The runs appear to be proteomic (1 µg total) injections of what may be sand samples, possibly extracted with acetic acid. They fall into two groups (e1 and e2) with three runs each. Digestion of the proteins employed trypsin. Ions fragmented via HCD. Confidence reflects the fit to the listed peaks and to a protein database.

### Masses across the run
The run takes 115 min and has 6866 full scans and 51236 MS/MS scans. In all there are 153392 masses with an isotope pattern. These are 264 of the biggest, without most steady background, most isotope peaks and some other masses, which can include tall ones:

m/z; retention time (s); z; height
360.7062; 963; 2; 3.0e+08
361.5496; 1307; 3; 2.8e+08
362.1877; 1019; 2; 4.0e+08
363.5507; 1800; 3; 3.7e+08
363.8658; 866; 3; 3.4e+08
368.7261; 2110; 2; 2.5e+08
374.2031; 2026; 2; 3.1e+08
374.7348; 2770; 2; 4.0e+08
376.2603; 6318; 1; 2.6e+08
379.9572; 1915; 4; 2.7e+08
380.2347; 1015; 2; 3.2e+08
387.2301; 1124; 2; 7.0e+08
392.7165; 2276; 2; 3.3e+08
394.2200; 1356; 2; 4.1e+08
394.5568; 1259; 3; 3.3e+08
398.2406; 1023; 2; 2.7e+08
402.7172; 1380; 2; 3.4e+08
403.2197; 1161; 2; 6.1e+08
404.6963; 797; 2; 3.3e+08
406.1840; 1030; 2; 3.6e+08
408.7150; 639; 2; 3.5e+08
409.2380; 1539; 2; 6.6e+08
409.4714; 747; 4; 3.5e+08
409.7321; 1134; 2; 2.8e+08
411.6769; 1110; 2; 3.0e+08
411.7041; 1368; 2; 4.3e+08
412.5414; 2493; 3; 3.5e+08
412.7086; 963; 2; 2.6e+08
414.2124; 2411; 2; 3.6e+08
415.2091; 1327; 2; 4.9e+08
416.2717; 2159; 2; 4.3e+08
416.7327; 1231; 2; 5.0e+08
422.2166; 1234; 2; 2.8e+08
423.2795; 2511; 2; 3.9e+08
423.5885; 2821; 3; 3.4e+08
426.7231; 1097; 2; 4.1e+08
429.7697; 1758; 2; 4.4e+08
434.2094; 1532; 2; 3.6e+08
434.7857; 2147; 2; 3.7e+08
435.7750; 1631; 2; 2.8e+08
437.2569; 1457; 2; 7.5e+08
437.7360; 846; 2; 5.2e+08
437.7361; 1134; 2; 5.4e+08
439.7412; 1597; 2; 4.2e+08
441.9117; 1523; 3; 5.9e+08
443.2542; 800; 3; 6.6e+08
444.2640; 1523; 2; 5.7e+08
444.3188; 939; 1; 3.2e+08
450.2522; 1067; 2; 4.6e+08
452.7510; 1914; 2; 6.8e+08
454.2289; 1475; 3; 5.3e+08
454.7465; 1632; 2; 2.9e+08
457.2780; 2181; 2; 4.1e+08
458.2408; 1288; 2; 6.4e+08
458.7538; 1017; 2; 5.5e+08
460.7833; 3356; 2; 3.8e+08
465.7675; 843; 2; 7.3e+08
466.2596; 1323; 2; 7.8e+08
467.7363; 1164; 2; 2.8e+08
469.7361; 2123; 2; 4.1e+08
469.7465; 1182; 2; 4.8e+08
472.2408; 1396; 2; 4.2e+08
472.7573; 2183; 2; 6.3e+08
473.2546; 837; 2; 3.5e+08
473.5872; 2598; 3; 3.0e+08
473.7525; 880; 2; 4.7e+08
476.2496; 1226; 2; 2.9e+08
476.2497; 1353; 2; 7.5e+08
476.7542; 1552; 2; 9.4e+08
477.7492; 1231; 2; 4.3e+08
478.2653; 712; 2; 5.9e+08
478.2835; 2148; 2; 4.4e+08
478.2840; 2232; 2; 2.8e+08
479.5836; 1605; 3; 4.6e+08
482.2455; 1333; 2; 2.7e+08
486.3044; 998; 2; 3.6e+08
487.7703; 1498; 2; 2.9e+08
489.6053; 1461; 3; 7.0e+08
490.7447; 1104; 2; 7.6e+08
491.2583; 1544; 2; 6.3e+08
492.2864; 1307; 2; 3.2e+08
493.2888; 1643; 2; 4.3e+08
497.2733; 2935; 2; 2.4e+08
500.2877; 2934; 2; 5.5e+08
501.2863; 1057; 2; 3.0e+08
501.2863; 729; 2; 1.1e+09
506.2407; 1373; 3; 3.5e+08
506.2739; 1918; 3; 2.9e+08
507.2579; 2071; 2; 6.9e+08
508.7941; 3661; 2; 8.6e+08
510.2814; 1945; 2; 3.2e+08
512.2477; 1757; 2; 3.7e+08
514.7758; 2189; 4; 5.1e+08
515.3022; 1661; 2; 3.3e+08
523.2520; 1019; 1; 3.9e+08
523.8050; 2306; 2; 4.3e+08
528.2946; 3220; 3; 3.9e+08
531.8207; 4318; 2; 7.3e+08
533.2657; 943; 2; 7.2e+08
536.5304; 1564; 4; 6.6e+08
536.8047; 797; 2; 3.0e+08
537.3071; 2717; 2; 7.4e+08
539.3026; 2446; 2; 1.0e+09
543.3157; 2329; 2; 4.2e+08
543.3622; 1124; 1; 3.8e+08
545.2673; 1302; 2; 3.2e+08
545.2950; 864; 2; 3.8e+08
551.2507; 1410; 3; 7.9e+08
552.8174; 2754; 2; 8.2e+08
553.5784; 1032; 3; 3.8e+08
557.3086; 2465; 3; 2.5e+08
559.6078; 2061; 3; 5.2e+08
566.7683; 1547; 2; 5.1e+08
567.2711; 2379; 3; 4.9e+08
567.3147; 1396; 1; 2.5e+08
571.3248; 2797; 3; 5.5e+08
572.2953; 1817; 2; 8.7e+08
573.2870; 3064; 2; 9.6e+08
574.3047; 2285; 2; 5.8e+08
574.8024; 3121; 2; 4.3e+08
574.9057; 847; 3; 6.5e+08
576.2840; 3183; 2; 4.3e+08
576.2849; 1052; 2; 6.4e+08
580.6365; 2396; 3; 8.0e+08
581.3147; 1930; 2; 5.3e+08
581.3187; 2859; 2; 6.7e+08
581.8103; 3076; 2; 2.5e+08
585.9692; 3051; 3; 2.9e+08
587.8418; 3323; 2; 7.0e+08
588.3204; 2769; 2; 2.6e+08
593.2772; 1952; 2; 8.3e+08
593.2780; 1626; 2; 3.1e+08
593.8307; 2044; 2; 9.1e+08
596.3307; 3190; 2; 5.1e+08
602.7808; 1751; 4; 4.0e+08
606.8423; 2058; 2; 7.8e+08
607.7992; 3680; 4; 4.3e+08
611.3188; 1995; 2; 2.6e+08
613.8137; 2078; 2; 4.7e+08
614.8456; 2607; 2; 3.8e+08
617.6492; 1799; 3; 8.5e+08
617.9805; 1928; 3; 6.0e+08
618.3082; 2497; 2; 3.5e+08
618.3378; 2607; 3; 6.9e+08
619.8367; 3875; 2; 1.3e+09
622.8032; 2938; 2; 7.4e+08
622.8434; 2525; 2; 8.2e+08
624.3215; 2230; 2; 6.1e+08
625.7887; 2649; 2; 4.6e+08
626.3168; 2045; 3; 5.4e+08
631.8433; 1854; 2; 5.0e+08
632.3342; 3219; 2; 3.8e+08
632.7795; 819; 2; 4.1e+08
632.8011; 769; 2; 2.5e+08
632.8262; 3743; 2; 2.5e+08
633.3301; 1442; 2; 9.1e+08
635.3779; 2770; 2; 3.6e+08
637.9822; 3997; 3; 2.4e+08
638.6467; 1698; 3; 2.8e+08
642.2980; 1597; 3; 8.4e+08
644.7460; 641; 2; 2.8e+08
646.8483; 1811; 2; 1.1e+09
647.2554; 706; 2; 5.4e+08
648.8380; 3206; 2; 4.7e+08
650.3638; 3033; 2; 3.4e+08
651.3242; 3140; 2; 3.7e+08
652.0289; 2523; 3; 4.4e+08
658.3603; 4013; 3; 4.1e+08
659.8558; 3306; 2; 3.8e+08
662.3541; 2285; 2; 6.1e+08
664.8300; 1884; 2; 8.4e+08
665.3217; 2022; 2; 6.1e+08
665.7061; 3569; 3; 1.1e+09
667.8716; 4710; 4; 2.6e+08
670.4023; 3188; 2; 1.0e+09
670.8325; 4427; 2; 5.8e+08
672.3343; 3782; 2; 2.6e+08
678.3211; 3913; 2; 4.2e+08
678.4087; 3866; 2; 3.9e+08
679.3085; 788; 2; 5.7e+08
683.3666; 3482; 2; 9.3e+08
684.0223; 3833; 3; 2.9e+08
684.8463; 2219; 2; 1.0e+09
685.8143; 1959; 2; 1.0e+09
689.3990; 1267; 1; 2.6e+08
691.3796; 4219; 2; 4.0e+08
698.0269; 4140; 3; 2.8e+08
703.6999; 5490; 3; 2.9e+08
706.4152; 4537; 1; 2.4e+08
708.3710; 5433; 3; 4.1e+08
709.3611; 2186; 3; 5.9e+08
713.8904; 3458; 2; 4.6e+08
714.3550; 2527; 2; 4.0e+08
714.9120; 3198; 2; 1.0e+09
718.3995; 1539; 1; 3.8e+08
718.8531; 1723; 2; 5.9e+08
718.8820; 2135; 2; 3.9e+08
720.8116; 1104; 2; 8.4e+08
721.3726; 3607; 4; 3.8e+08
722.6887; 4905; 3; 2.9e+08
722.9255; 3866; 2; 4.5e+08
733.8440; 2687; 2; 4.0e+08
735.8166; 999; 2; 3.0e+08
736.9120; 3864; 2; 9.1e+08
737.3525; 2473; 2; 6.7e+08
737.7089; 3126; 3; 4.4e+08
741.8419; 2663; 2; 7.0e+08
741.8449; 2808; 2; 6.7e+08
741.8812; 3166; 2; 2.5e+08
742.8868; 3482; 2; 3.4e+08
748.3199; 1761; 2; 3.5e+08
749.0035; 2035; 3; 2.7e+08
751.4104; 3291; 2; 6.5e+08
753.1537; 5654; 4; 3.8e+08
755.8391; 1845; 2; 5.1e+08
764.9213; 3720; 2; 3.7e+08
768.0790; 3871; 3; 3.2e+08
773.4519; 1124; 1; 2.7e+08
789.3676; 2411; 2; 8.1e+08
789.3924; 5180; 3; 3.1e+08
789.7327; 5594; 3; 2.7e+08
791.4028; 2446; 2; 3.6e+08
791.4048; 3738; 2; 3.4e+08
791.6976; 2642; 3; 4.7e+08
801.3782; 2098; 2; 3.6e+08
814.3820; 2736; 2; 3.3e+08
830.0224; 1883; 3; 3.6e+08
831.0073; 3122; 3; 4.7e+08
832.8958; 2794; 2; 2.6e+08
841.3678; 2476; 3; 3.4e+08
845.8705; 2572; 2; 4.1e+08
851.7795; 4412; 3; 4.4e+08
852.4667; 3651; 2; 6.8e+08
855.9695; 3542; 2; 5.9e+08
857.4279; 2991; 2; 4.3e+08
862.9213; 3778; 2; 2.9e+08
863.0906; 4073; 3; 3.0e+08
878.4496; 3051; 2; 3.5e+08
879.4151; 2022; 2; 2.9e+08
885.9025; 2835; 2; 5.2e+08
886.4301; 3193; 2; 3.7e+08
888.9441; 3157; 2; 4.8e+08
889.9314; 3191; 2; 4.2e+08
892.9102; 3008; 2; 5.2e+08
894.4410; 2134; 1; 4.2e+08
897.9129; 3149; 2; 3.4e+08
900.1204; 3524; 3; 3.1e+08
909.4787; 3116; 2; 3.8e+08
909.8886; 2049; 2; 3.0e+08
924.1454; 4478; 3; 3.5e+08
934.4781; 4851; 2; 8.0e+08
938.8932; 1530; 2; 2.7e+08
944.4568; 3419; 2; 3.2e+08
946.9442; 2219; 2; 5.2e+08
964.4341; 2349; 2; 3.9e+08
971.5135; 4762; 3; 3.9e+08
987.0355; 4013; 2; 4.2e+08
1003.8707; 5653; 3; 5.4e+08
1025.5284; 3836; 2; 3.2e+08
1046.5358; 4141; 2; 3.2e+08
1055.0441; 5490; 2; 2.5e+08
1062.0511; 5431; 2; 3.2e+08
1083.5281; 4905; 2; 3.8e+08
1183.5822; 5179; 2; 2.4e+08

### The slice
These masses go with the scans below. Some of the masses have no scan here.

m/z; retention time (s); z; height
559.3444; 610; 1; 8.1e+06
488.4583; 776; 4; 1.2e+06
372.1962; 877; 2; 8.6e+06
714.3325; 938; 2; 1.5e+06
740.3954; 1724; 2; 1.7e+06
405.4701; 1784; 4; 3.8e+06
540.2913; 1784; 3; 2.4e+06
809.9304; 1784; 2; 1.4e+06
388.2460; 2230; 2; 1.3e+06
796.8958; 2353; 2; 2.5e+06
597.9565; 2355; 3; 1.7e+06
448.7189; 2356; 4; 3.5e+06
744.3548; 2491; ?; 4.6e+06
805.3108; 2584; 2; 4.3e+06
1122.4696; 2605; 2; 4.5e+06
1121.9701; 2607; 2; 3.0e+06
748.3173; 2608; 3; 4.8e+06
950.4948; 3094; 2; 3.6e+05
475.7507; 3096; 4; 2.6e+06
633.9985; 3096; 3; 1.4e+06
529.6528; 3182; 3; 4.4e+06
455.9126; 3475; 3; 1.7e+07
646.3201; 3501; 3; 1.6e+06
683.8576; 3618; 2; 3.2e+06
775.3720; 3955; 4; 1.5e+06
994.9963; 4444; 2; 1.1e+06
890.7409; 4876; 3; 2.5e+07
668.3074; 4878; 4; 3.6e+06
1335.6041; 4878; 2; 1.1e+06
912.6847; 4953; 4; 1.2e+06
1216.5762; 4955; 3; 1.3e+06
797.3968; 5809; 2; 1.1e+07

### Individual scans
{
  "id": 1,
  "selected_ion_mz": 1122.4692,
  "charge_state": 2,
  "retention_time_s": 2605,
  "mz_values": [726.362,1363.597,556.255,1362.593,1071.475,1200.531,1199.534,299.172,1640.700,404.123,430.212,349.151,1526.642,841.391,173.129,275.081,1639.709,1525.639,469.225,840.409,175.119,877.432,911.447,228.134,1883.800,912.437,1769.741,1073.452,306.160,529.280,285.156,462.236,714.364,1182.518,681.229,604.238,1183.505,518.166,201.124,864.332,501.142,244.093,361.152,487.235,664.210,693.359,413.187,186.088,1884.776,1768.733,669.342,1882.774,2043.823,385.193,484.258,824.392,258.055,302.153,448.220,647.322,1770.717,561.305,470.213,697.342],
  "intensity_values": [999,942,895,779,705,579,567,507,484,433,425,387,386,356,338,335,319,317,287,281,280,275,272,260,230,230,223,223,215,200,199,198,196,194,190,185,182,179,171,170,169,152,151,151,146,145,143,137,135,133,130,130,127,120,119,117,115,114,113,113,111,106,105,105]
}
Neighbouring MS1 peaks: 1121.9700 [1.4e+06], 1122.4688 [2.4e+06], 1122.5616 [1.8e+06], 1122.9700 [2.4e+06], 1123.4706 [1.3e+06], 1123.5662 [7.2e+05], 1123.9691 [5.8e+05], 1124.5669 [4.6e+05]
What it could be:
1. TVC[+57.0215]NEN[+0.9840]YYQC[+57.0215]ANGISYMR (confidence 45%)
2. TVC[+57.0215]NENYYQC[+57.0215]ANGISYMR with an M+1 precursor (confidence 35%)
3. TVC[+57.0215]NENYYQ[+0.9840]C[+57.0215]ANGISYMR (confidence 15%)
Peak identities (first sequence): {"y6": 726.36, "y11 isotope": 1363.60, "y4": 556.26, "y11": 1362.59, "y9": 1071.48, "y10 isotope": 1200.53, "y10": 1199.53, "y13": 1640.70, "int. C[+57.0215]NE": 404.12, "y12 isotope": 1526.64, "a2": 173.13, "int. C[+57.0215]N": 275.08, "y12": 1525.64, "y3": 469.23, "y7": 840.41, "y1": 175.12, "y8": 911.45, "y15": 1883.80, "y14": 1769.74, "y2": 306.16, "int. NGI": 285.16, "y10-NH3": 1182.52, "b5": 604.24, "b2": 201.12, "b7-H2O": 864.33, "int. NE": 244.09, "b3": 361.15, "int. AN": 186.09, "y5": 669.34, "y16": 2043.82}

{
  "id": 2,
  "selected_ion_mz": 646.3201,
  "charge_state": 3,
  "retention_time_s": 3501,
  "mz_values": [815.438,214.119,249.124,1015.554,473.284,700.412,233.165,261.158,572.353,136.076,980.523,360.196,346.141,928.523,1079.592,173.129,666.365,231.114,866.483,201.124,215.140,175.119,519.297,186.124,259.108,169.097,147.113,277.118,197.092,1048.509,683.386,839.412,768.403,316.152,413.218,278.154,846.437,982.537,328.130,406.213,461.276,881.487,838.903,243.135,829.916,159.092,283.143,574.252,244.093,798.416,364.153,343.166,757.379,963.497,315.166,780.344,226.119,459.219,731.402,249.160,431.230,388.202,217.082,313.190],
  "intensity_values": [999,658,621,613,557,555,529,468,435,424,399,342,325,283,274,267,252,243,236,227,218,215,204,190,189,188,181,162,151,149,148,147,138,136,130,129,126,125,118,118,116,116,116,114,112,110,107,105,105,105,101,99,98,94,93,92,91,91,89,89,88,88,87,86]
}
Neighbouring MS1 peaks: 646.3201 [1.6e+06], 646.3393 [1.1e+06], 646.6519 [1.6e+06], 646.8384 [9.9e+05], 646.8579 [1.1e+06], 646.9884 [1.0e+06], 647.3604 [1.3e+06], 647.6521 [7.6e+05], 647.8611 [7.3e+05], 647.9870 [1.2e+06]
What it could be:
1. LFYTDWEHDGVITVNK (confidence 90%)
Peak identities: {"a2": 233.17, "b2": 261.16, "Y immonium": 136.08, "y1": 147.11, "b14^2+ isotope": 839.41, "y9": 982.54, "b3-H2O": 406.21, "y4": 461.28, "b14^2+": 838.90, "W immonium": 159.09, "y13^2+": 757.38}
Further peaks fit a co-eluting peptide: EFSLDQVINAR (2+), giving y1 175.12, b2 277.12, b3 364.15, y4 473.28, y5 572.35, y6 700.41, y7 815.44, y8 928.52, y9 1015.55

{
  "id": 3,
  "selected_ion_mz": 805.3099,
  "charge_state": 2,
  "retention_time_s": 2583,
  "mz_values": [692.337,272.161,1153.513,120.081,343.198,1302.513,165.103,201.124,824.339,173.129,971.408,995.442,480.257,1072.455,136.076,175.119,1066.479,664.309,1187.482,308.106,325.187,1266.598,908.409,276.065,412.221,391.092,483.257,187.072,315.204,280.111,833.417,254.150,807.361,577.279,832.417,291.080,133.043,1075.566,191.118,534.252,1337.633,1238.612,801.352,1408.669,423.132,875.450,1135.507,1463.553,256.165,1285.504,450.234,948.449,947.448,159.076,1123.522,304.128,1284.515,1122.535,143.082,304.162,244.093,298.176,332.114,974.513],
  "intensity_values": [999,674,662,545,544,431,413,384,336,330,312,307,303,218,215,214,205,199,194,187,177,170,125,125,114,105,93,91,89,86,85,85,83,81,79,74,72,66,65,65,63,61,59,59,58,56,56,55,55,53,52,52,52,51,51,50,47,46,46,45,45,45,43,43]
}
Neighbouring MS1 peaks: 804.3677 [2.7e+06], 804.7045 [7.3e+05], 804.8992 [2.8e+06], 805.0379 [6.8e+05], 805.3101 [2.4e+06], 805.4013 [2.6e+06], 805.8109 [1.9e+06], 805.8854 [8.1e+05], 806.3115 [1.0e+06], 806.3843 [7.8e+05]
What it could be:
1. FC[+57.0215]DDTFC[+57.0215]SC[+57.0215]LER (confidence 99%)
Peak identities: {"F immonium": 120.08, "y10": 1302.51, "y6": 824.34, "y7": 971.41, "y8": 1072.46, "y1": 175.12, "y5": 664.31, "y9": 1187.48, "b2": 308.11, "int. C[+57.0215]DD": 391.09, "a2": 280.11, "y4": 577.28, "C(cam) immonium": 133.04, "b3": 423.13, "y2": 304.16}
Further peaks fit a co-eluting peptide: SIAAISASTDPDSFAR (2+), giving b2 201.12, b3 272.16, b4 343.20, y4 480.26, y6 692.34, y7 807.36, y8 908.41, y9 995.44, y10 1066.48, y11 1153.51, y12 1266.60, y13 1337.63, y14 1408.67

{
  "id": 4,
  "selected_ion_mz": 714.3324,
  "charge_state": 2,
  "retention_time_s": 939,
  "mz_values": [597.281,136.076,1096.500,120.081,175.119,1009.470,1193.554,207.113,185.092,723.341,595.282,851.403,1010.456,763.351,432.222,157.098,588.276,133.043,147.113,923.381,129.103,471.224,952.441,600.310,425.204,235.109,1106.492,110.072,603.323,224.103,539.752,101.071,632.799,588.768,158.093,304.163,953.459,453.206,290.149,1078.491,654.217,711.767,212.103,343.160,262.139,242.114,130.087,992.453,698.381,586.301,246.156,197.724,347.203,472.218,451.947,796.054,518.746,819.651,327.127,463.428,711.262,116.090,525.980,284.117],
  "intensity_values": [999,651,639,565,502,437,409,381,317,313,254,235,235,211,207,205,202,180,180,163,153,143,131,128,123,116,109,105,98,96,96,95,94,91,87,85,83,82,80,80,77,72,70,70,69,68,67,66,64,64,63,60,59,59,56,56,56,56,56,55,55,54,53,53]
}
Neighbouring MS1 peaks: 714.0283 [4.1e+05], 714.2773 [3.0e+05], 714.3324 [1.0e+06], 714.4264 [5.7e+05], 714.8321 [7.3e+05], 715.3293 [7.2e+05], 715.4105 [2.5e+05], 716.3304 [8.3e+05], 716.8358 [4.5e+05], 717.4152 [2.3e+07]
What it could be:
1. YAPSGTQQYQER (confidence 99%)
Peak identities: {"y10^2+": 597.28, "Y immonium": 136.08, "y9": 1096.50, "y1": 175.12, "y8": 1009.47, "y10": 1193.55, "a2": 207.11, "int. PS": 185.09, "y5": 723.34, "y4": 595.28, "y6": 851.40, "y3": 432.22, "int. PS-CO": 157.10, "y10-H2O^2+": 588.28, "int. PSGTQ": 471.22, "y7": 952.44, "b2": 235.11, "b10-H2O": 1106.49, "int. PSG-H2O": 224.10, "y9-H2O^2+": 539.75, "Q immonium": 101.07, "y11^2+": 632.80, "y10-NH3^2+": 588.77, "y1-NH3": 158.09, "y2": 304.16, "y9-H2O": 1078.49, "int. PSGT": 343.16, "int. PSG": 242.11, "y8-NH3": 992.45}

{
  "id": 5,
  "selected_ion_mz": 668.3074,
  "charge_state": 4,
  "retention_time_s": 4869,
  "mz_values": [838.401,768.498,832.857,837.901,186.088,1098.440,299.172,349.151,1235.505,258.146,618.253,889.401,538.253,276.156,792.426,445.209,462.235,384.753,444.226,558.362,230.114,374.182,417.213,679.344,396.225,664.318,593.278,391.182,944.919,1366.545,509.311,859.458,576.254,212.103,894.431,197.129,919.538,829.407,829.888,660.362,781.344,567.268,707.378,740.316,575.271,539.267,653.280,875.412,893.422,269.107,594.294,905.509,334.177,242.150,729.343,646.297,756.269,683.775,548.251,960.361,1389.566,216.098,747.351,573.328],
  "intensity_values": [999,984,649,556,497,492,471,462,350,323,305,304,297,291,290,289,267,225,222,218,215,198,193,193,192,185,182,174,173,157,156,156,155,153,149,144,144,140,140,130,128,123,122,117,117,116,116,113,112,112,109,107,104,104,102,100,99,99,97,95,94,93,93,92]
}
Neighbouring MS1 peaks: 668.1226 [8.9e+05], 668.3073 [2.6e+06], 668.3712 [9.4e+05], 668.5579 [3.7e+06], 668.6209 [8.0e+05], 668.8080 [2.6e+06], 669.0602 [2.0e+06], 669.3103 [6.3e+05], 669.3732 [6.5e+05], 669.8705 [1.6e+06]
What it could be:
1. QGYIMATQIGQIMHGMEQDFDEK (confidence 99%)
Peak identities: {"y14^2+": 832.86, "b2": 186.09, "y9": 1098.44, "int. QIG": 299.17, "b3": 349.15, "y10": 1235.51, "y2-H2O": 258.15, "y10^2+": 618.25, "y15^2+": 889.40, "y4": 538.25, "y2": 276.16, "b4-NH3": 445.21, "b4": 462.24, "b4-H2O": 444.23, "int. TQ": 230.11, "b6": 664.32, "b5": 593.28, "y3": 391.18, "y16-NH3^2+": 944.92, "y11": 1366.55, "b5-NH3": 576.25, "int. TQ-H2O": 212.10, "y6": 781.34, "y12^2+": 740.32, "b5-H2O": 575.27, "y5": 653.28, "b8-H2O": 875.41, "b8": 893.42, "int. MH": 269.11, "int. GYI": 334.18, "int. QI": 242.15, "b6-H2O": 646.30, "y11^2+": 683.78, "b7-H2O": 747.35}

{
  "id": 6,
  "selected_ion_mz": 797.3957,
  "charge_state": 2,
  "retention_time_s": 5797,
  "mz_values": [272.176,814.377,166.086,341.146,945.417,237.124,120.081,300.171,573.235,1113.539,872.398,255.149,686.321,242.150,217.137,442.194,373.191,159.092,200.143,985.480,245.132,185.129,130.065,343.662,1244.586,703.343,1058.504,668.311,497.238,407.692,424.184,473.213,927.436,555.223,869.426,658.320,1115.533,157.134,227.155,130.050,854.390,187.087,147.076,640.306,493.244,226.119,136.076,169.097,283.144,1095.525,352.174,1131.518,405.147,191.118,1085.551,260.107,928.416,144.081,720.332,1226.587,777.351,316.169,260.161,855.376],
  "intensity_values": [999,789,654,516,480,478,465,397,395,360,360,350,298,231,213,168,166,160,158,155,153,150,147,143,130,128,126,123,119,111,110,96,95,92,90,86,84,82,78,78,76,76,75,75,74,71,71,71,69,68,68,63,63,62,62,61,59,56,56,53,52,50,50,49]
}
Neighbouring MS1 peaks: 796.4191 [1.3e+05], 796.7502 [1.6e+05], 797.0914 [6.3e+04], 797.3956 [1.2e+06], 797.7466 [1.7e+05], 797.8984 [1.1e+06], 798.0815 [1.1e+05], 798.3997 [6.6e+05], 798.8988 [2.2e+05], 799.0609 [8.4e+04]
What it could be: not identified

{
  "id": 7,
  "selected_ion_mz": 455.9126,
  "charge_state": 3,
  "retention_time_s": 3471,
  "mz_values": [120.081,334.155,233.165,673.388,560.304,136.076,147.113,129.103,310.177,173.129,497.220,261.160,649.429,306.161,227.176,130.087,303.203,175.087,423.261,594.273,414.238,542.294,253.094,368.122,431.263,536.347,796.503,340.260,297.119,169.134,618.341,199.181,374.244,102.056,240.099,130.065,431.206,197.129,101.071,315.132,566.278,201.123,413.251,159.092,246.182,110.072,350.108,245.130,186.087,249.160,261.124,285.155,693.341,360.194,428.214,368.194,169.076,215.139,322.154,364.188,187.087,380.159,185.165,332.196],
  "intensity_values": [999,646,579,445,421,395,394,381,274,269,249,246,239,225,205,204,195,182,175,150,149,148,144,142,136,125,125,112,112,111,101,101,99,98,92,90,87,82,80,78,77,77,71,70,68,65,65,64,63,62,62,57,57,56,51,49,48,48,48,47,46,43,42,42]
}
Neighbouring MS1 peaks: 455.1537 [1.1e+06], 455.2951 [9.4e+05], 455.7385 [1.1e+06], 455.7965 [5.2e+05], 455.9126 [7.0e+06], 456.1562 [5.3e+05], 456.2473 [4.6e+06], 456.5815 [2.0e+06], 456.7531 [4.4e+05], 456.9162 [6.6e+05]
What it could be:
1. FWYPVIEQGVK (confidence 99%)
Peak identities: {"F immonium": 120.08, "b2": 334.16, "y6": 673.39, "y5": 560.30, "Y immonium": 136.08, "y1": 147.11, "y1-H2O": 129.10, "b3": 497.22, "a2": 306.16, "y1-NH3": 130.09, "y3": 303.20, "b4": 594.27, "y4-NH3": 414.24, "y5-H2O": 542.29, "y4": 431.26, "int. EQG-H2O": 297.12, "int. PV-CO": 169.13, "E immonium": 102.06, "int. PV": 197.13, "Q immonium": 101.07, "int. EQG": 315.13, "a4": 566.28, "y4-H2O": 413.25, "W immonium": 159.09, "y2": 246.18, "int. QG": 186.09, "int. YP": 261.12, "int. QGV": 285.16, "b5": 693.34, "int. YPV": 360.19, "int. IEQG": 428.21}

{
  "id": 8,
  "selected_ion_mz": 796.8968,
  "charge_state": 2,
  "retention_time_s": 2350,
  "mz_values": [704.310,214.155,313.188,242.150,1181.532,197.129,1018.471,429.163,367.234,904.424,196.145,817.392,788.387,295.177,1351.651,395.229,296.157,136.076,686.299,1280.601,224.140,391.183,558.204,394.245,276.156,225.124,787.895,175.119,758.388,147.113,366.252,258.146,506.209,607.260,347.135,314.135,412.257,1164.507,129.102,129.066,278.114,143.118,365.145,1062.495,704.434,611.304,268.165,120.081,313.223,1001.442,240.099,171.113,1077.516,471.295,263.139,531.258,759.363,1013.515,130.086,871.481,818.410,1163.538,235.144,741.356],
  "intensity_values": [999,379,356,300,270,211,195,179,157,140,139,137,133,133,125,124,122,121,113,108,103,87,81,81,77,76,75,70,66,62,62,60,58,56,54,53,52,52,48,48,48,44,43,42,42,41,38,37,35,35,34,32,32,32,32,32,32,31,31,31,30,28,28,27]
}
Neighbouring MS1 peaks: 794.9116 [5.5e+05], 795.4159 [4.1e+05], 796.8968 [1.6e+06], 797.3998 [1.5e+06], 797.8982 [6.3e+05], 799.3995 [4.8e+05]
What it could be:
1. QLAVYNSLPTDDEK (confidence 99%)
Peak identities: {"y6": 704.31, "a2": 214.16, "b3": 313.19, "b2": 242.15, "y10": 1181.53, "y9": 1018.47, "int. PTDD": 429.16, "y8": 904.42, "y7": 817.39, "prec-NH3^2+": 788.39, "b3-H2O": 295.18, "y12": 1351.65, "b4-NH3": 395.23, "b3-NH3": 296.16, "Y immonium": 136.08, "y6-H2O": 686.30, "y11": 1280.60, "b2-H2O": 224.14, "y3": 391.18, "int. PTDDE": 558.20, "b4-H2O": 394.25, "y2": 276.16, "b2-NH3": 225.12, "prec-H2O^2+": 787.90, "b7-H2O": 758.39, "y1": 147.11, "y2-H2O": 258.15, "y4": 506.21, "y5": 607.26, "int. YNS-H2O": 347.14, "int. PTD": 314.14, "b4": 412.26, "y10-NH3": 1164.51, "y1-H2O": 129.10, "int. YN": 278.11, "int. AV-CO": 143.12, "int. YNS": 365.15, "y9-NH3": 1001.44, "int. AV": 171.11, "int. VY": 263.14, "b7-NH3": 759.36, "y1-NH3": 130.09, "int. VY-CO": 235.14}

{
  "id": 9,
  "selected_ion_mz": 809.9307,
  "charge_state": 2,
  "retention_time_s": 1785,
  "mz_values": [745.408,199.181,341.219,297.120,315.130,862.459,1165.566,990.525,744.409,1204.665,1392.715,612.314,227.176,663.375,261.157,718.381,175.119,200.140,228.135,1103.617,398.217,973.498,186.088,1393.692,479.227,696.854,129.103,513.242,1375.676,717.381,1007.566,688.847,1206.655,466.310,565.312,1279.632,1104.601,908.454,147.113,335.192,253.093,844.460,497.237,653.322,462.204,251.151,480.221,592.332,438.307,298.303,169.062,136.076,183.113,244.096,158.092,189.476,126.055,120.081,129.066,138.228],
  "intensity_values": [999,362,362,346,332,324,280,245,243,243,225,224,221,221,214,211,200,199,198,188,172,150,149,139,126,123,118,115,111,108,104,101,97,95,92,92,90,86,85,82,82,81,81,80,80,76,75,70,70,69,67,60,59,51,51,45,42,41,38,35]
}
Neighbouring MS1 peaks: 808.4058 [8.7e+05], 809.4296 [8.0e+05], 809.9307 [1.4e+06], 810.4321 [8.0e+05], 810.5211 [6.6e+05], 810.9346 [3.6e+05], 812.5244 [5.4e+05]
What it could be:
1. IINIDSTHIVDHNK (confidence 99%)
Peak identities: {"a2": 199.18, "b3": 341.22, "y7": 862.46, "y10": 1165.57, "b9-NH3": 990.53, "y5": 612.31, "b2": 227.18, "y2": 261.16, "y3": 398.22, "y12^2+": 696.85, "y1-H2O": 129.10, "y4": 513.24, "y12-NH3": 1375.68, "b9": 1007.57, "y1": 147.11}

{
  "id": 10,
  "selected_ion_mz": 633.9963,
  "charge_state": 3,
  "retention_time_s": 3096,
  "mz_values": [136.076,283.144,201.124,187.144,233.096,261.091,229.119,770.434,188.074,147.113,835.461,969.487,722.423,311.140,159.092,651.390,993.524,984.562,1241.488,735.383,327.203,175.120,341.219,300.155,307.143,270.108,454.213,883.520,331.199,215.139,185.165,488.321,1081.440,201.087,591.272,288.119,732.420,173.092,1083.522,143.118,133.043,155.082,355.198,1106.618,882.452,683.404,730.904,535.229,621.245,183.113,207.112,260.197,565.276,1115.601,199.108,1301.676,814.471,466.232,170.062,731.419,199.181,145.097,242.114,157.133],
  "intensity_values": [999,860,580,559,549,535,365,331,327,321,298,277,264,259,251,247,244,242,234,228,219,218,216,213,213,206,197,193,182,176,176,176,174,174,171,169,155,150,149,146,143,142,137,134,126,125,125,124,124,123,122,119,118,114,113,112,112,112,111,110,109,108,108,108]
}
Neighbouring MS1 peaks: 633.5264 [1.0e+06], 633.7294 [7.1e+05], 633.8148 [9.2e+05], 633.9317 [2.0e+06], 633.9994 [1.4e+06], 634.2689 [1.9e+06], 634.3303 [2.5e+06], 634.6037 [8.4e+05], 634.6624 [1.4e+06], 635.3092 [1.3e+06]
What it could be:
1. YFEPSGLLSAPHAFHVK (confidence 90%)
Peak identities: {"Y immonium": 136.08, "a2": 283.14, "y1": 147.11, "y7": 835.46, "b2": 311.14, "y9": 993.52, "int. PSGL": 355.20, "y10": 1106.62, "y14^2+": 730.90, "int. PSG": 242.11}

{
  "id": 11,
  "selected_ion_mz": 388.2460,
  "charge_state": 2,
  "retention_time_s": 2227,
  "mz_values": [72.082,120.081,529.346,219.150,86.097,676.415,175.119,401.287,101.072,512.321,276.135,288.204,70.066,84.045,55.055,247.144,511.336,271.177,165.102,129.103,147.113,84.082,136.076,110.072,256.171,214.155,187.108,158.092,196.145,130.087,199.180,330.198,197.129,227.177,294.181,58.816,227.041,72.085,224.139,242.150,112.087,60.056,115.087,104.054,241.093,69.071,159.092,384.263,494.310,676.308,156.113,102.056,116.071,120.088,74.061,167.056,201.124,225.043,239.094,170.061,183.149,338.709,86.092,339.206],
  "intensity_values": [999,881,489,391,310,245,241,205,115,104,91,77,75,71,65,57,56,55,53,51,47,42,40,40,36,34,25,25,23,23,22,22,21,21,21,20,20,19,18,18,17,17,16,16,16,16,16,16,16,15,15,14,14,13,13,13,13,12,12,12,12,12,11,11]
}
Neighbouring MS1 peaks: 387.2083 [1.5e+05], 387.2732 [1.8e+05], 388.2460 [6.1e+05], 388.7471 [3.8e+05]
What it could be: no peptide assigned

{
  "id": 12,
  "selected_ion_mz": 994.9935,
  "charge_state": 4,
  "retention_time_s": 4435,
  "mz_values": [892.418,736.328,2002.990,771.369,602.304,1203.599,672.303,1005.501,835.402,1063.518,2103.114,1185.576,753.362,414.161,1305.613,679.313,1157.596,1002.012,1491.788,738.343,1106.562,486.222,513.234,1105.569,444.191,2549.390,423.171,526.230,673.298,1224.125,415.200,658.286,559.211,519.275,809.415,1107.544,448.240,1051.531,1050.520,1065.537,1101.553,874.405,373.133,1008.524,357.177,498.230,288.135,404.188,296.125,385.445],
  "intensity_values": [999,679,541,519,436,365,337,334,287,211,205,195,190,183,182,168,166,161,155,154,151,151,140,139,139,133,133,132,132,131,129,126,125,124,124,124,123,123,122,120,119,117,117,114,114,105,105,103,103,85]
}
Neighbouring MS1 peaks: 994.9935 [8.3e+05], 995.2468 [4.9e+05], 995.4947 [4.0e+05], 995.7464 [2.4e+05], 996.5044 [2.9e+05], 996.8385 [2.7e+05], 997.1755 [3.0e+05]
What it could be:
1. LDQEWVPNSDVC[+57.0215]SLYLRPTLIGTDPTLGVGC[+57.0215]ATEAK with an M+1 precursor (confidence 70%)
2. LDQEWVPN[+0.9840]SDVC[+57.0215]SLYLRPTLIGTDPTLGVGC[+57.0215]ATEAK (confidence 20%)
Peak identities (first sequence): {"y9": 892.42, "y7": 736.33, "b6": 771.37, "y12^2+": 602.30, "y12": 1203.60, "b5": 672.30, "y10": 1005.50, "y8": 835.40, "y12-H2O": 1185.58, "b6-H2O": 753.36, "int. PNSD": 414.16, "y6": 679.31, "y11": 1106.56, "b4": 486.22, "int. PNSDV": 513.23, "int. QEW": 444.19, "int. EWV": 415.20, "int. DQEW": 559.21, "y5": 519.28, "y4": 448.24, "y9-H2O": 874.41, "int. DQE": 373.13, "b3": 357.18}

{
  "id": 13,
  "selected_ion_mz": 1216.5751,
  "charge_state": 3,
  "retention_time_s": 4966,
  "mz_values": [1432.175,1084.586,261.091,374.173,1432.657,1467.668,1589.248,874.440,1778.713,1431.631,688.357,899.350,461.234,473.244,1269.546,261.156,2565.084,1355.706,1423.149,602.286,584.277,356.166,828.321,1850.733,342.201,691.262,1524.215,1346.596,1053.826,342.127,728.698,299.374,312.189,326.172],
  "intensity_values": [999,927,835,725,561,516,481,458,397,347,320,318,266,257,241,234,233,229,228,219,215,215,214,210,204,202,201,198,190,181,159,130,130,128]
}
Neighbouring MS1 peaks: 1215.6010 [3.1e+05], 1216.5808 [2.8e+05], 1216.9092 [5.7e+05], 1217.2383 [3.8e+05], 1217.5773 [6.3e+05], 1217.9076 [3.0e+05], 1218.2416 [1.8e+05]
What it could be:
1. EMLVELAPEDAYDHAGGPYSFGVDPIWNIAENK (confidence 90%)
Peak identities: {"y9": 1084.59, "b2": 261.09, "b3": 374.17, "y7": 874.44, "y26^2+": 1431.63, "y6": 688.36, "y4": 461.23, "b4": 473.24, "y2": 261.16, "y12": 1355.71, "y26-NH3^2+": 1423.15, "b5": 602.29, "b5-H2O": 584.28, "b3-H2O": 356.17, "int. LVE": 342.20, "int. PEDAYD": 691.26, "int. PED": 342.13, "int. DPI": 326.17}

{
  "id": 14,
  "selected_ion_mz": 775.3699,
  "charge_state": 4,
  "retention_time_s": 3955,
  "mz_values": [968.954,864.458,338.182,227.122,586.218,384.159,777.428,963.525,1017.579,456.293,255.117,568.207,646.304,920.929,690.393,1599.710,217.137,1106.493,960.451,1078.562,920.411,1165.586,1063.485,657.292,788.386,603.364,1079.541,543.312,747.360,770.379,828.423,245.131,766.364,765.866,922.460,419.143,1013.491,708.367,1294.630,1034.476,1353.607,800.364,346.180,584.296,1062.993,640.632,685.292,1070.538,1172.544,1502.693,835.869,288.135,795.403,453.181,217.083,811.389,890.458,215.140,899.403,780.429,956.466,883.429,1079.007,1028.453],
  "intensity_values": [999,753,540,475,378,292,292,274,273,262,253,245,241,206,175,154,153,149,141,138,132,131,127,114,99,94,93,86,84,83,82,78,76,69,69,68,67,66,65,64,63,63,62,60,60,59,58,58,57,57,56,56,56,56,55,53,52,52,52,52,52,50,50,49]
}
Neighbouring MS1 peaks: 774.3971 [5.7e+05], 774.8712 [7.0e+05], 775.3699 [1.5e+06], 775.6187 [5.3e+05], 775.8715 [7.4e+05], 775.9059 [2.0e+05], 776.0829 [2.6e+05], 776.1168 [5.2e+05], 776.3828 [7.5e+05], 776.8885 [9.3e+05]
What it could be:
1. MITIAEEVSGMPGIC[+57.0215]RPVEEGGQGFDYR (confidence 90%)
Peak identities: {"y17^2+": 968.95, "y2": 338.18, "b2-H2O": 227.12, "y17^3+": 646.30, "a2": 217.14, "y20^2+": 1106.49, "y17-NH3^2+": 960.45, "y19^2+ isotope": 1063.49, "y5": 657.29, "b7": 788.39, "b7-H2O": 770.38, "b2": 245.13, "b10-H2O": 1013.49, "y18^2+": 1034.48, "y12": 1353.61, "b3": 346.18, "int. PGIC[+57.0215]R": 584.30, "y19^2+": 1062.99, "y8": 899.40, "b9-H2O": 956.47, "y9": 1028.45}

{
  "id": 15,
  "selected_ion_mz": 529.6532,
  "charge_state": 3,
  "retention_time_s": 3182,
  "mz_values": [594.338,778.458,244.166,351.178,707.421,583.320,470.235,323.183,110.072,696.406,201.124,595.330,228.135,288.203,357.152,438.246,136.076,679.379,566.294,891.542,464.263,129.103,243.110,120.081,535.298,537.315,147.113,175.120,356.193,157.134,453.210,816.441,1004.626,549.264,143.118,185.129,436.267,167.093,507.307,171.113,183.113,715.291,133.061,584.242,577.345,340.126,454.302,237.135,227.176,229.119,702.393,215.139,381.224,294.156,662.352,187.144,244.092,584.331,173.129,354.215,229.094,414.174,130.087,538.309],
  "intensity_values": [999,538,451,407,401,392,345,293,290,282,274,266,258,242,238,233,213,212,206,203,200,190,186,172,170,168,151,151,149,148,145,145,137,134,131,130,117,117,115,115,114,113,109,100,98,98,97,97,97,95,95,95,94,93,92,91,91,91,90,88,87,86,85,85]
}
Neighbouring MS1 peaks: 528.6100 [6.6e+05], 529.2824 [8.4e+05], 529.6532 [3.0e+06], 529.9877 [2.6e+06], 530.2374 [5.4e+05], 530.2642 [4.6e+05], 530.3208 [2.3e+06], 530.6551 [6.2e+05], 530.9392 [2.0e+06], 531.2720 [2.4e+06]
What it could be:
1. INNQLLIALGVGHPK (confidence 98%)
Peak identities: {"y6": 594.34, "y8": 778.46, "y2": 244.17, "int. GVGH": 351.18, "y7": 707.42, "b5": 583.32, "b4": 470.24, "H immonium": 110.07, "b6": 696.41, "b2": 228.14, "int. NNQ": 357.15, "y4": 438.25, "b6-NH3": 679.38, "b5-NH3": 566.29, "y9": 891.54, "y1-H2O": 129.10, "int. NQ": 243.11, "y5": 537.32, "y1": 147.11, "int. NQL": 356.19, "int. IA-CO": 157.13, "b4-NH3": 453.21, "y10": 1004.63, "int. LG-CO": 143.12, "int. IA": 185.13, "int. LG": 171.11, "int. LL": 227.18, "y3": 381.22, "int. VGH": 294.16, "y7^2+": 354.22, "int. NN": 229.09, "y1-NH3": 130.09}

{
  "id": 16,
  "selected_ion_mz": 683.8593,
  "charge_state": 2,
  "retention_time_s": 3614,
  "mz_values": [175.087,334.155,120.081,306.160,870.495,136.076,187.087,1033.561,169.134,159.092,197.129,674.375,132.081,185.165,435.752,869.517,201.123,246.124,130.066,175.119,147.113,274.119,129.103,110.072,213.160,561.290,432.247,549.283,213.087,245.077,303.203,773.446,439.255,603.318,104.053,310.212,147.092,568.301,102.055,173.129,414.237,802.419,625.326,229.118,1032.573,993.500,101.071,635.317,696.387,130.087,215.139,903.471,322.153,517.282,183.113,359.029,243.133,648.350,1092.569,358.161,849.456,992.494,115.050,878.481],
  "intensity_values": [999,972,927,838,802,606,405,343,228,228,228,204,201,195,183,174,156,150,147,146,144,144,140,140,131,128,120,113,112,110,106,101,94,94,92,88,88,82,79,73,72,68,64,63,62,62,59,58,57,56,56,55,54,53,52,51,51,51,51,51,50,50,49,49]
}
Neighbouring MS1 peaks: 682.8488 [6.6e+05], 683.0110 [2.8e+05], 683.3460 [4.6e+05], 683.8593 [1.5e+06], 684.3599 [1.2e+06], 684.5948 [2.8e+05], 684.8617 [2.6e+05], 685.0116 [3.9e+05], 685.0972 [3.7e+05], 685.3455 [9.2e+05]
Against scan 7, this peptide measures about 0.99 Da heavier. Recurring here: that scan's b2, y1 and y3. Shifted by that mass: scan 7's y4 to 432.25, y5 to 561.29, y6 to 674.38.
What it could be:
1. FWYPVIEQ[+0.9840]GVK (confidence 99%)
Peak identities: {"b2": 334.16, "F immonium": 120.08, "a2": 306.16, "y8": 870.50, "Y immonium": 136.08, "y9": 1033.56, "int. PV-CO": 169.13, "W immonium": 159.09, "int. PV": 197.13, "y6": 674.38, "int. VI-CO": 185.17, "y8^2+": 435.75, "y1": 147.11, "y1-H2O": 129.10, "int. VI": 213.16, "y5": 561.29, "y4": 432.25, "y3": 303.20, "y7": 773.45, "int. PVIE": 439.26, "int. PVI": 310.21, "int. PVIEQ[+0.9840]": 568.30, "E immonium": 102.06, "y4-H2O": 414.24, "int. PVIEQ[+0.9840]G": 625.33, "y1-NH3": 130.09, "int. IE-CO": 215.14, "y9^2+": 517.28, "int. IE": 243.13}

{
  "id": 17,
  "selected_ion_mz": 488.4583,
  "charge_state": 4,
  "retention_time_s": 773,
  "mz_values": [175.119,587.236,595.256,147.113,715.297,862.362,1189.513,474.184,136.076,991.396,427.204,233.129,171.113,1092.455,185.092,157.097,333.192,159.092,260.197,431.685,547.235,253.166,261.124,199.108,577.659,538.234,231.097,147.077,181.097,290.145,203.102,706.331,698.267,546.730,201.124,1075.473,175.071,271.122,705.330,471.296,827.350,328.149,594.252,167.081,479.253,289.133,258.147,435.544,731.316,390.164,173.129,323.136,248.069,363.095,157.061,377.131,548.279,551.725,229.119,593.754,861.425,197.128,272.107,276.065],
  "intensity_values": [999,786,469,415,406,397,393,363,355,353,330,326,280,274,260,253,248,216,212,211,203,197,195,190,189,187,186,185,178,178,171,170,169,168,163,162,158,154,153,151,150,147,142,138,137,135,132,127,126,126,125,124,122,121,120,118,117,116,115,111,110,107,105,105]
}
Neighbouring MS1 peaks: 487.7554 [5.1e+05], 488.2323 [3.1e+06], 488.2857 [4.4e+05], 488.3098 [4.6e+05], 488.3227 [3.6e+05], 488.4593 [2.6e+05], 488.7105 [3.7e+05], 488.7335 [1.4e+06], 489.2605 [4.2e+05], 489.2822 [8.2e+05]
What it could be:
1. PSSSDC[+57.0215]KPTEFQC[+57.0215]HDR (confidence 99%)
Peak identities: {"y1": 175.12, "y4": 587.24, "y9^2+": 595.26, "y5": 715.30, "y6": 862.36, "y9": 1189.51, "b5": 474.18, "y7": 991.40, "y3": 427.20, "int. PT-CO": 171.11, "y8": 1092.46, "b2": 185.09, "a2": 157.10, "y6^2+": 431.69, "y8^2+ isotope": 547.24, "int. PT": 199.11, "int. TE": 231.10, "int. SS-CO": 147.08, "int. PT-H2O": 181.10, "y2": 290.15, "int. TE-CO": 203.10, "y5-NH3": 698.27, "y8^2+": 546.73, "int. SS": 175.07, "int. PTE": 328.15, "b2-H2O": 167.08, "int. C[+57.0215]K": 289.13, "int. DC[+57.0215]-CO": 248.07, "int. SDC[+57.0215]": 363.10, "int. SS-H2O": 157.06, "int. SSSD": 377.13, "int. DC[+57.0215]": 276.07}

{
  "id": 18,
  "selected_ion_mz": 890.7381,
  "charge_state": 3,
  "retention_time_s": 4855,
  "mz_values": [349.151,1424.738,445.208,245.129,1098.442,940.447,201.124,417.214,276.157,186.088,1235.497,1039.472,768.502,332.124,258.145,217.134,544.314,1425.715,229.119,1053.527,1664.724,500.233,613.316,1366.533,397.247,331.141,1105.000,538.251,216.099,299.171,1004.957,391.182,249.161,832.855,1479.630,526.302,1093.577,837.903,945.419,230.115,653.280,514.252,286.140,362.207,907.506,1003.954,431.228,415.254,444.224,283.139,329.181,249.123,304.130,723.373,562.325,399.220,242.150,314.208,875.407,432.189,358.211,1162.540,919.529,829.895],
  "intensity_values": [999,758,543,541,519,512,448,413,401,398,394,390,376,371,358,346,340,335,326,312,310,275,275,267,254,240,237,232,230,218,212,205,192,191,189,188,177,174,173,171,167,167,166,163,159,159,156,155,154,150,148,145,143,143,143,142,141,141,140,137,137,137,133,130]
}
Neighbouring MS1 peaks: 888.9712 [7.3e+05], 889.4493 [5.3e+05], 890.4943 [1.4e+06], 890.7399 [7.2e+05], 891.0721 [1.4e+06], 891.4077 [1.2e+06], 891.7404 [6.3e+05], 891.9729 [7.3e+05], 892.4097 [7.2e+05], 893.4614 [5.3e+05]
Same neutral mass as scan 5, at another charge and at about the same time. The peaks in common include scan 5's y2, y3, y4, y5, y9, y10, y11 and y14^2+.
What it could be:
1. QGYIMATQIGQIMHGMEQDFDEK (confidence 99%)
Peak identities: {"b3": 349.15, "b4-NH3": 445.21, "y9": 1098.44, "int. IMAT": 417.21, "y2": 276.16, "b2": 186.09, "y10": 1235.50, "y18^2+": 1039.47, "b3-NH3": 332.12, "y2-H2O": 258.15, "y14": 1664.72, "y11": 1366.53, "b3-H2O": 331.14, "y19^2+": 1105.00, "y4": 538.25, "int. QIG": 299.17, "y3": 391.18, "y14^2+": 832.86, "y12": 1479.63, "int. TQ": 230.12, "y5": 653.28, "y17^2+": 1003.95, "b4-H2O": 444.22, "int. QI": 242.15, "b8-H2O": 875.41, "int. MATQ": 432.19}

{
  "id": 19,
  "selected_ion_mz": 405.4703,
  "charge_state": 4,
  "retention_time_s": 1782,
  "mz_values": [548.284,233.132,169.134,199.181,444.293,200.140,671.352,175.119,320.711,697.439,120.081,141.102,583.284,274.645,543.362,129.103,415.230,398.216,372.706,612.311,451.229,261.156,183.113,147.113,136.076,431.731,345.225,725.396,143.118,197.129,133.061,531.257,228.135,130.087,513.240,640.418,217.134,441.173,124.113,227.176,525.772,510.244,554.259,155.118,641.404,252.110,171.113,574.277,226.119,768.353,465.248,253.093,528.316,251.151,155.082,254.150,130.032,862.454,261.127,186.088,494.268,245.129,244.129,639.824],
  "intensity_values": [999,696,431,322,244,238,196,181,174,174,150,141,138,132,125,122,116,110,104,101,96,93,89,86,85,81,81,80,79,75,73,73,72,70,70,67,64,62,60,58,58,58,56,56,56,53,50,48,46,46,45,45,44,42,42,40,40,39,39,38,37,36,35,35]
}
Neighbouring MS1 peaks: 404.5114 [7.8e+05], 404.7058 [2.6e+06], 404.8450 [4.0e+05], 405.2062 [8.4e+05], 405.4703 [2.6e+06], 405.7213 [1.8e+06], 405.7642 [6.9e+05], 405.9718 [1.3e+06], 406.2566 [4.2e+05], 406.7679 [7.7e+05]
The same neutral mass as scan 9, in a different charge state and at about the same time. Shared peaks include that scan's b2, y1, y2, y3, y4, y5 and y7.
What it could be:
1. IINIDSTHIVDHNK (confidence 99%)
Peak identities: {"a2": 199.18, "y10^2+": 583.28, "y1-H2O": 129.10, "y3": 398.22, "y5": 612.31, "y2": 261.16, "y1": 147.11, "y7^2+": 431.73, "y6": 725.40, "y1-NH3": 130.09, "y4": 513.24, "int. DSTH": 441.17, "b2": 227.18, "y9^2+": 525.77, "y10-H2O^2+": 574.28, "int. HIVD": 465.25, "y7": 862.45, "y2-NH3": 244.13, "y11^2+": 639.82}

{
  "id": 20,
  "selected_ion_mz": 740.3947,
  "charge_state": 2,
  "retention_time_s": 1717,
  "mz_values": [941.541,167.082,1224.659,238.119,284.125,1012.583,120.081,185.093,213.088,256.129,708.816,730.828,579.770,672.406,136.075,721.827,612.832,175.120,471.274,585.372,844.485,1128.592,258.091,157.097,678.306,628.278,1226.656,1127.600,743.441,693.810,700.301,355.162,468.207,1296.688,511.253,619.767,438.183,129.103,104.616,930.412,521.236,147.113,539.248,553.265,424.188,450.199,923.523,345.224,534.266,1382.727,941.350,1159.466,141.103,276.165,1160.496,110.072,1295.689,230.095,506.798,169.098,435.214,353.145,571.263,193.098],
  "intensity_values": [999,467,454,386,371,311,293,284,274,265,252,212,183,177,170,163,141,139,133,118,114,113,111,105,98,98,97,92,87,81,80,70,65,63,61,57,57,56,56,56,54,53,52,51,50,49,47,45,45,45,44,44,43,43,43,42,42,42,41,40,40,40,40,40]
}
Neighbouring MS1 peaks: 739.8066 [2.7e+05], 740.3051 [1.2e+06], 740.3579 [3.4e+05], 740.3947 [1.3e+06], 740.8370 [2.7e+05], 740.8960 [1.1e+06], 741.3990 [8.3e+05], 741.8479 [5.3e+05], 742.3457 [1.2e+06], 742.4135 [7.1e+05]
What it could be:
1. PSAPDAPTASPIVTR (confidence 99%)
Peak identities: {"y9": 941.54, "b2-H2O": 167.08, "y12": 1224.66, "b3-H2O": 238.12, "int. APD": 284.13, "y10": 1012.58, "b2": 185.09, "int. PD": 213.09, "b3": 256.13, "y6": 672.41, "y12^2+": 612.83, "y1": 175.12, "y9^2+": 471.27, "y5": 585.37, "y8": 844.49, "a2": 157.10, "y11": 1127.60, "y7": 743.44, "int. APDA": 355.16, "b5": 468.21, "y13 isotope": 1296.69, "a6": 511.25, "b6-H2O": 521.24, "b6": 539.25, "int. PDAPTA": 553.27, "b5-H2O": 450.20, "y9-H2O": 923.52, "y14": 1382.73, "int. AP-CO": 141.10, "y2": 276.17, "y13": 1295.69, "y10^2+": 506.80, "int. AP": 169.10}

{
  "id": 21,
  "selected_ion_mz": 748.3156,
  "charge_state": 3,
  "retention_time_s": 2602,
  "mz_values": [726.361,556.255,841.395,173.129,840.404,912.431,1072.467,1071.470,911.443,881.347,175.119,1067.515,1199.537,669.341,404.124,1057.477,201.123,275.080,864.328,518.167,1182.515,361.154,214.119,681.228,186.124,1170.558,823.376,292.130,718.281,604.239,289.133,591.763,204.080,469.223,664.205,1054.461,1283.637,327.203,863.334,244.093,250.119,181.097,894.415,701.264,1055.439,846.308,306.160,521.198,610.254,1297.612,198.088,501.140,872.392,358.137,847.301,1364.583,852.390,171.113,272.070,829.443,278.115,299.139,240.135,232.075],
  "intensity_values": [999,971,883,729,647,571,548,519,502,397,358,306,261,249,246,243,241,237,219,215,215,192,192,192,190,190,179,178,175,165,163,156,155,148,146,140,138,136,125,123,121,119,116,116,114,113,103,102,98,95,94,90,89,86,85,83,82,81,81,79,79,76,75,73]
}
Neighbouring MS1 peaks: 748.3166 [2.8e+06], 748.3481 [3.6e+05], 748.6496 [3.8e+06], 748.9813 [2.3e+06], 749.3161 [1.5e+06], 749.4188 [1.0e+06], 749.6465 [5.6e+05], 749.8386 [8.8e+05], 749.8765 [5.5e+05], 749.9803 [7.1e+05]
What it could be:
1. TVC[+57.0215]NENYYQC[+57.0215]ANGISYMR (confidence 99%)
Peak identities: {"y6": 726.36, "y4": 556.26, "a2": 173.13, "y7": 840.40, "y9 isotope": 1072.47, "y9": 1071.47, "y8": 911.44, "b7": 881.35, "y1": 175.12, "y10": 1199.54, "y5": 669.34, "int. C[+57.0215]NE": 404.12, "b2": 201.12, "int. C[+57.0215]N": 275.08, "b7-NH3": 864.33, "int. C[+57.0215]NEN": 518.17, "b3": 361.15, "y7-NH3": 823.38, "int. YQ": 292.13, "b6": 718.28, "b5": 604.24, "y2-NH3": 289.13, "int. C[+57.0215]A-CO": 204.08, "y3": 469.22, "b7-H2O": 863.33, "int. NE": 244.09, "int. NY-CO": 250.12, "y8-NH3": 894.42, "y2": 306.16, "int. NENY": 521.20, "int. NEN": 358.14, "int. GI": 171.11, "int. NY": 278.12, "int. C[+57.0215]A": 232.08}

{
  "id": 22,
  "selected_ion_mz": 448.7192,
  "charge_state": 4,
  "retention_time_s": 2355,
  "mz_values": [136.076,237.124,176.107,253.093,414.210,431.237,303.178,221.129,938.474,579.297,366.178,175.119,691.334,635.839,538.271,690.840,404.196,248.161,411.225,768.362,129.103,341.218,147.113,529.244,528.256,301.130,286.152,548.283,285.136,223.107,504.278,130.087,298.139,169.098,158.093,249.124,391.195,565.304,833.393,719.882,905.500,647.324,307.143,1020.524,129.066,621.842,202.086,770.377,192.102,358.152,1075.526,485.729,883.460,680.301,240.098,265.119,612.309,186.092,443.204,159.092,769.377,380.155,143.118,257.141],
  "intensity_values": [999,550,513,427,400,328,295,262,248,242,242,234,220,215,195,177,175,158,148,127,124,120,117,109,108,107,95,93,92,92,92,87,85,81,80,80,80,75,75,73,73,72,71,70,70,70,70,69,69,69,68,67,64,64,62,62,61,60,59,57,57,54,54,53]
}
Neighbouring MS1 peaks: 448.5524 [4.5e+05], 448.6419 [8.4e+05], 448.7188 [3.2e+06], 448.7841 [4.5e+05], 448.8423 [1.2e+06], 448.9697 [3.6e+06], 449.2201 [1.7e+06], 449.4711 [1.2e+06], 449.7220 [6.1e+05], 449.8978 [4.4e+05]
What it could be:
1. FTYSAFHGIGYHYTK (confidence 99%)
Peak identities: {"Y immonium": 136.08, "a2": 221.13, "y8": 938.47, "y9^2+": 538.27, "y12^2+": 690.84, "y2": 248.16, "y3": 411.23, "y6": 768.36, "y1-H2O": 129.10, "y1": 147.11, "y4": 548.28, "y1-NH3": 130.09, "b2": 249.12, "y11^2+": 647.32, "int. GYH": 358.15, "y9": 1075.53, "int. SAFH": 443.20}

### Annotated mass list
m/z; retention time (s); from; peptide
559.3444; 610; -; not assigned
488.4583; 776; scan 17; PSSSDC[+57.0215]KPTEFQC[+57.0215]HDR
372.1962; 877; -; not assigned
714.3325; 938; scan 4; YAPSGTQQYQER
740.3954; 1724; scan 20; PSAPDAPTASPIVTR
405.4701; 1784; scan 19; IINIDSTHIVDHNK
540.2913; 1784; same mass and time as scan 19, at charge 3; IINIDSTHIVDHNK
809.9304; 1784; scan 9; IINIDSTHIVDHNK
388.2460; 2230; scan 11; not assigned
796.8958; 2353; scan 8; QLAVYNSLPTDDEK
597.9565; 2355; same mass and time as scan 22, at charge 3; FTYSAFHGIGYHYTK
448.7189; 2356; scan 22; FTYSAFHGIGYHYTK
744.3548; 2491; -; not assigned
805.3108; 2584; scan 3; FC[+57.0215]DDTFC[+57.0215]SC[+57.0215]LER
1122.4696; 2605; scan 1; TVC[+57.0215]NEN[+0.9840]YYQC[+57.0215]ANGISYMR (modification uncertain)
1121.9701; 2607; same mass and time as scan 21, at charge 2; TVC[+57.0215]NENYYQC[+57.0215]ANGISYMR
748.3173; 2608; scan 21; TVC[+57.0215]NENYYQC[+57.0215]ANGISYMR
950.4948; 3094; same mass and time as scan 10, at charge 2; YFEPSGLLSAPHAFHVK
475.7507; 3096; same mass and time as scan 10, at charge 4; YFEPSGLLSAPHAFHVK
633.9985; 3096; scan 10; YFEPSGLLSAPHAFHVK
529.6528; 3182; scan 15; INNQLLIALGVGHPK
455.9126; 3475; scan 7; FWYPVIEQGVK
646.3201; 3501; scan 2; LFYTDWEHDGVITVNK
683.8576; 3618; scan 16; FWYPVIEQ[+0.9840]GVK
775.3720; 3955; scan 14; MITIAEEVSGMPGIC[+57.0215]RPVEEGGQGFDYR
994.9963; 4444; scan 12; LDQEWVPNSDVC[+57.0215]SLYLRPTLIGTDPTLGVGC[+57.0215]ATEAK with an M+1 precursor (uncertain)
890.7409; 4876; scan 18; QGYIMATQIGQIMHGMEQDFDEK
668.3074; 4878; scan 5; QGYIMATQIGQIMHGMEQDFDEK
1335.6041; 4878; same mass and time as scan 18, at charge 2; QGYIMATQIGQIMHGMEQDFDEK
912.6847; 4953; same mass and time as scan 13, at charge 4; EMLVELAPEDAYDHAGGPYSFGVDPIWNIAENK
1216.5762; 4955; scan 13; EMLVELAPEDAYDHAGGPYSFGVDPIWNIAENK
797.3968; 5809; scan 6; not assigned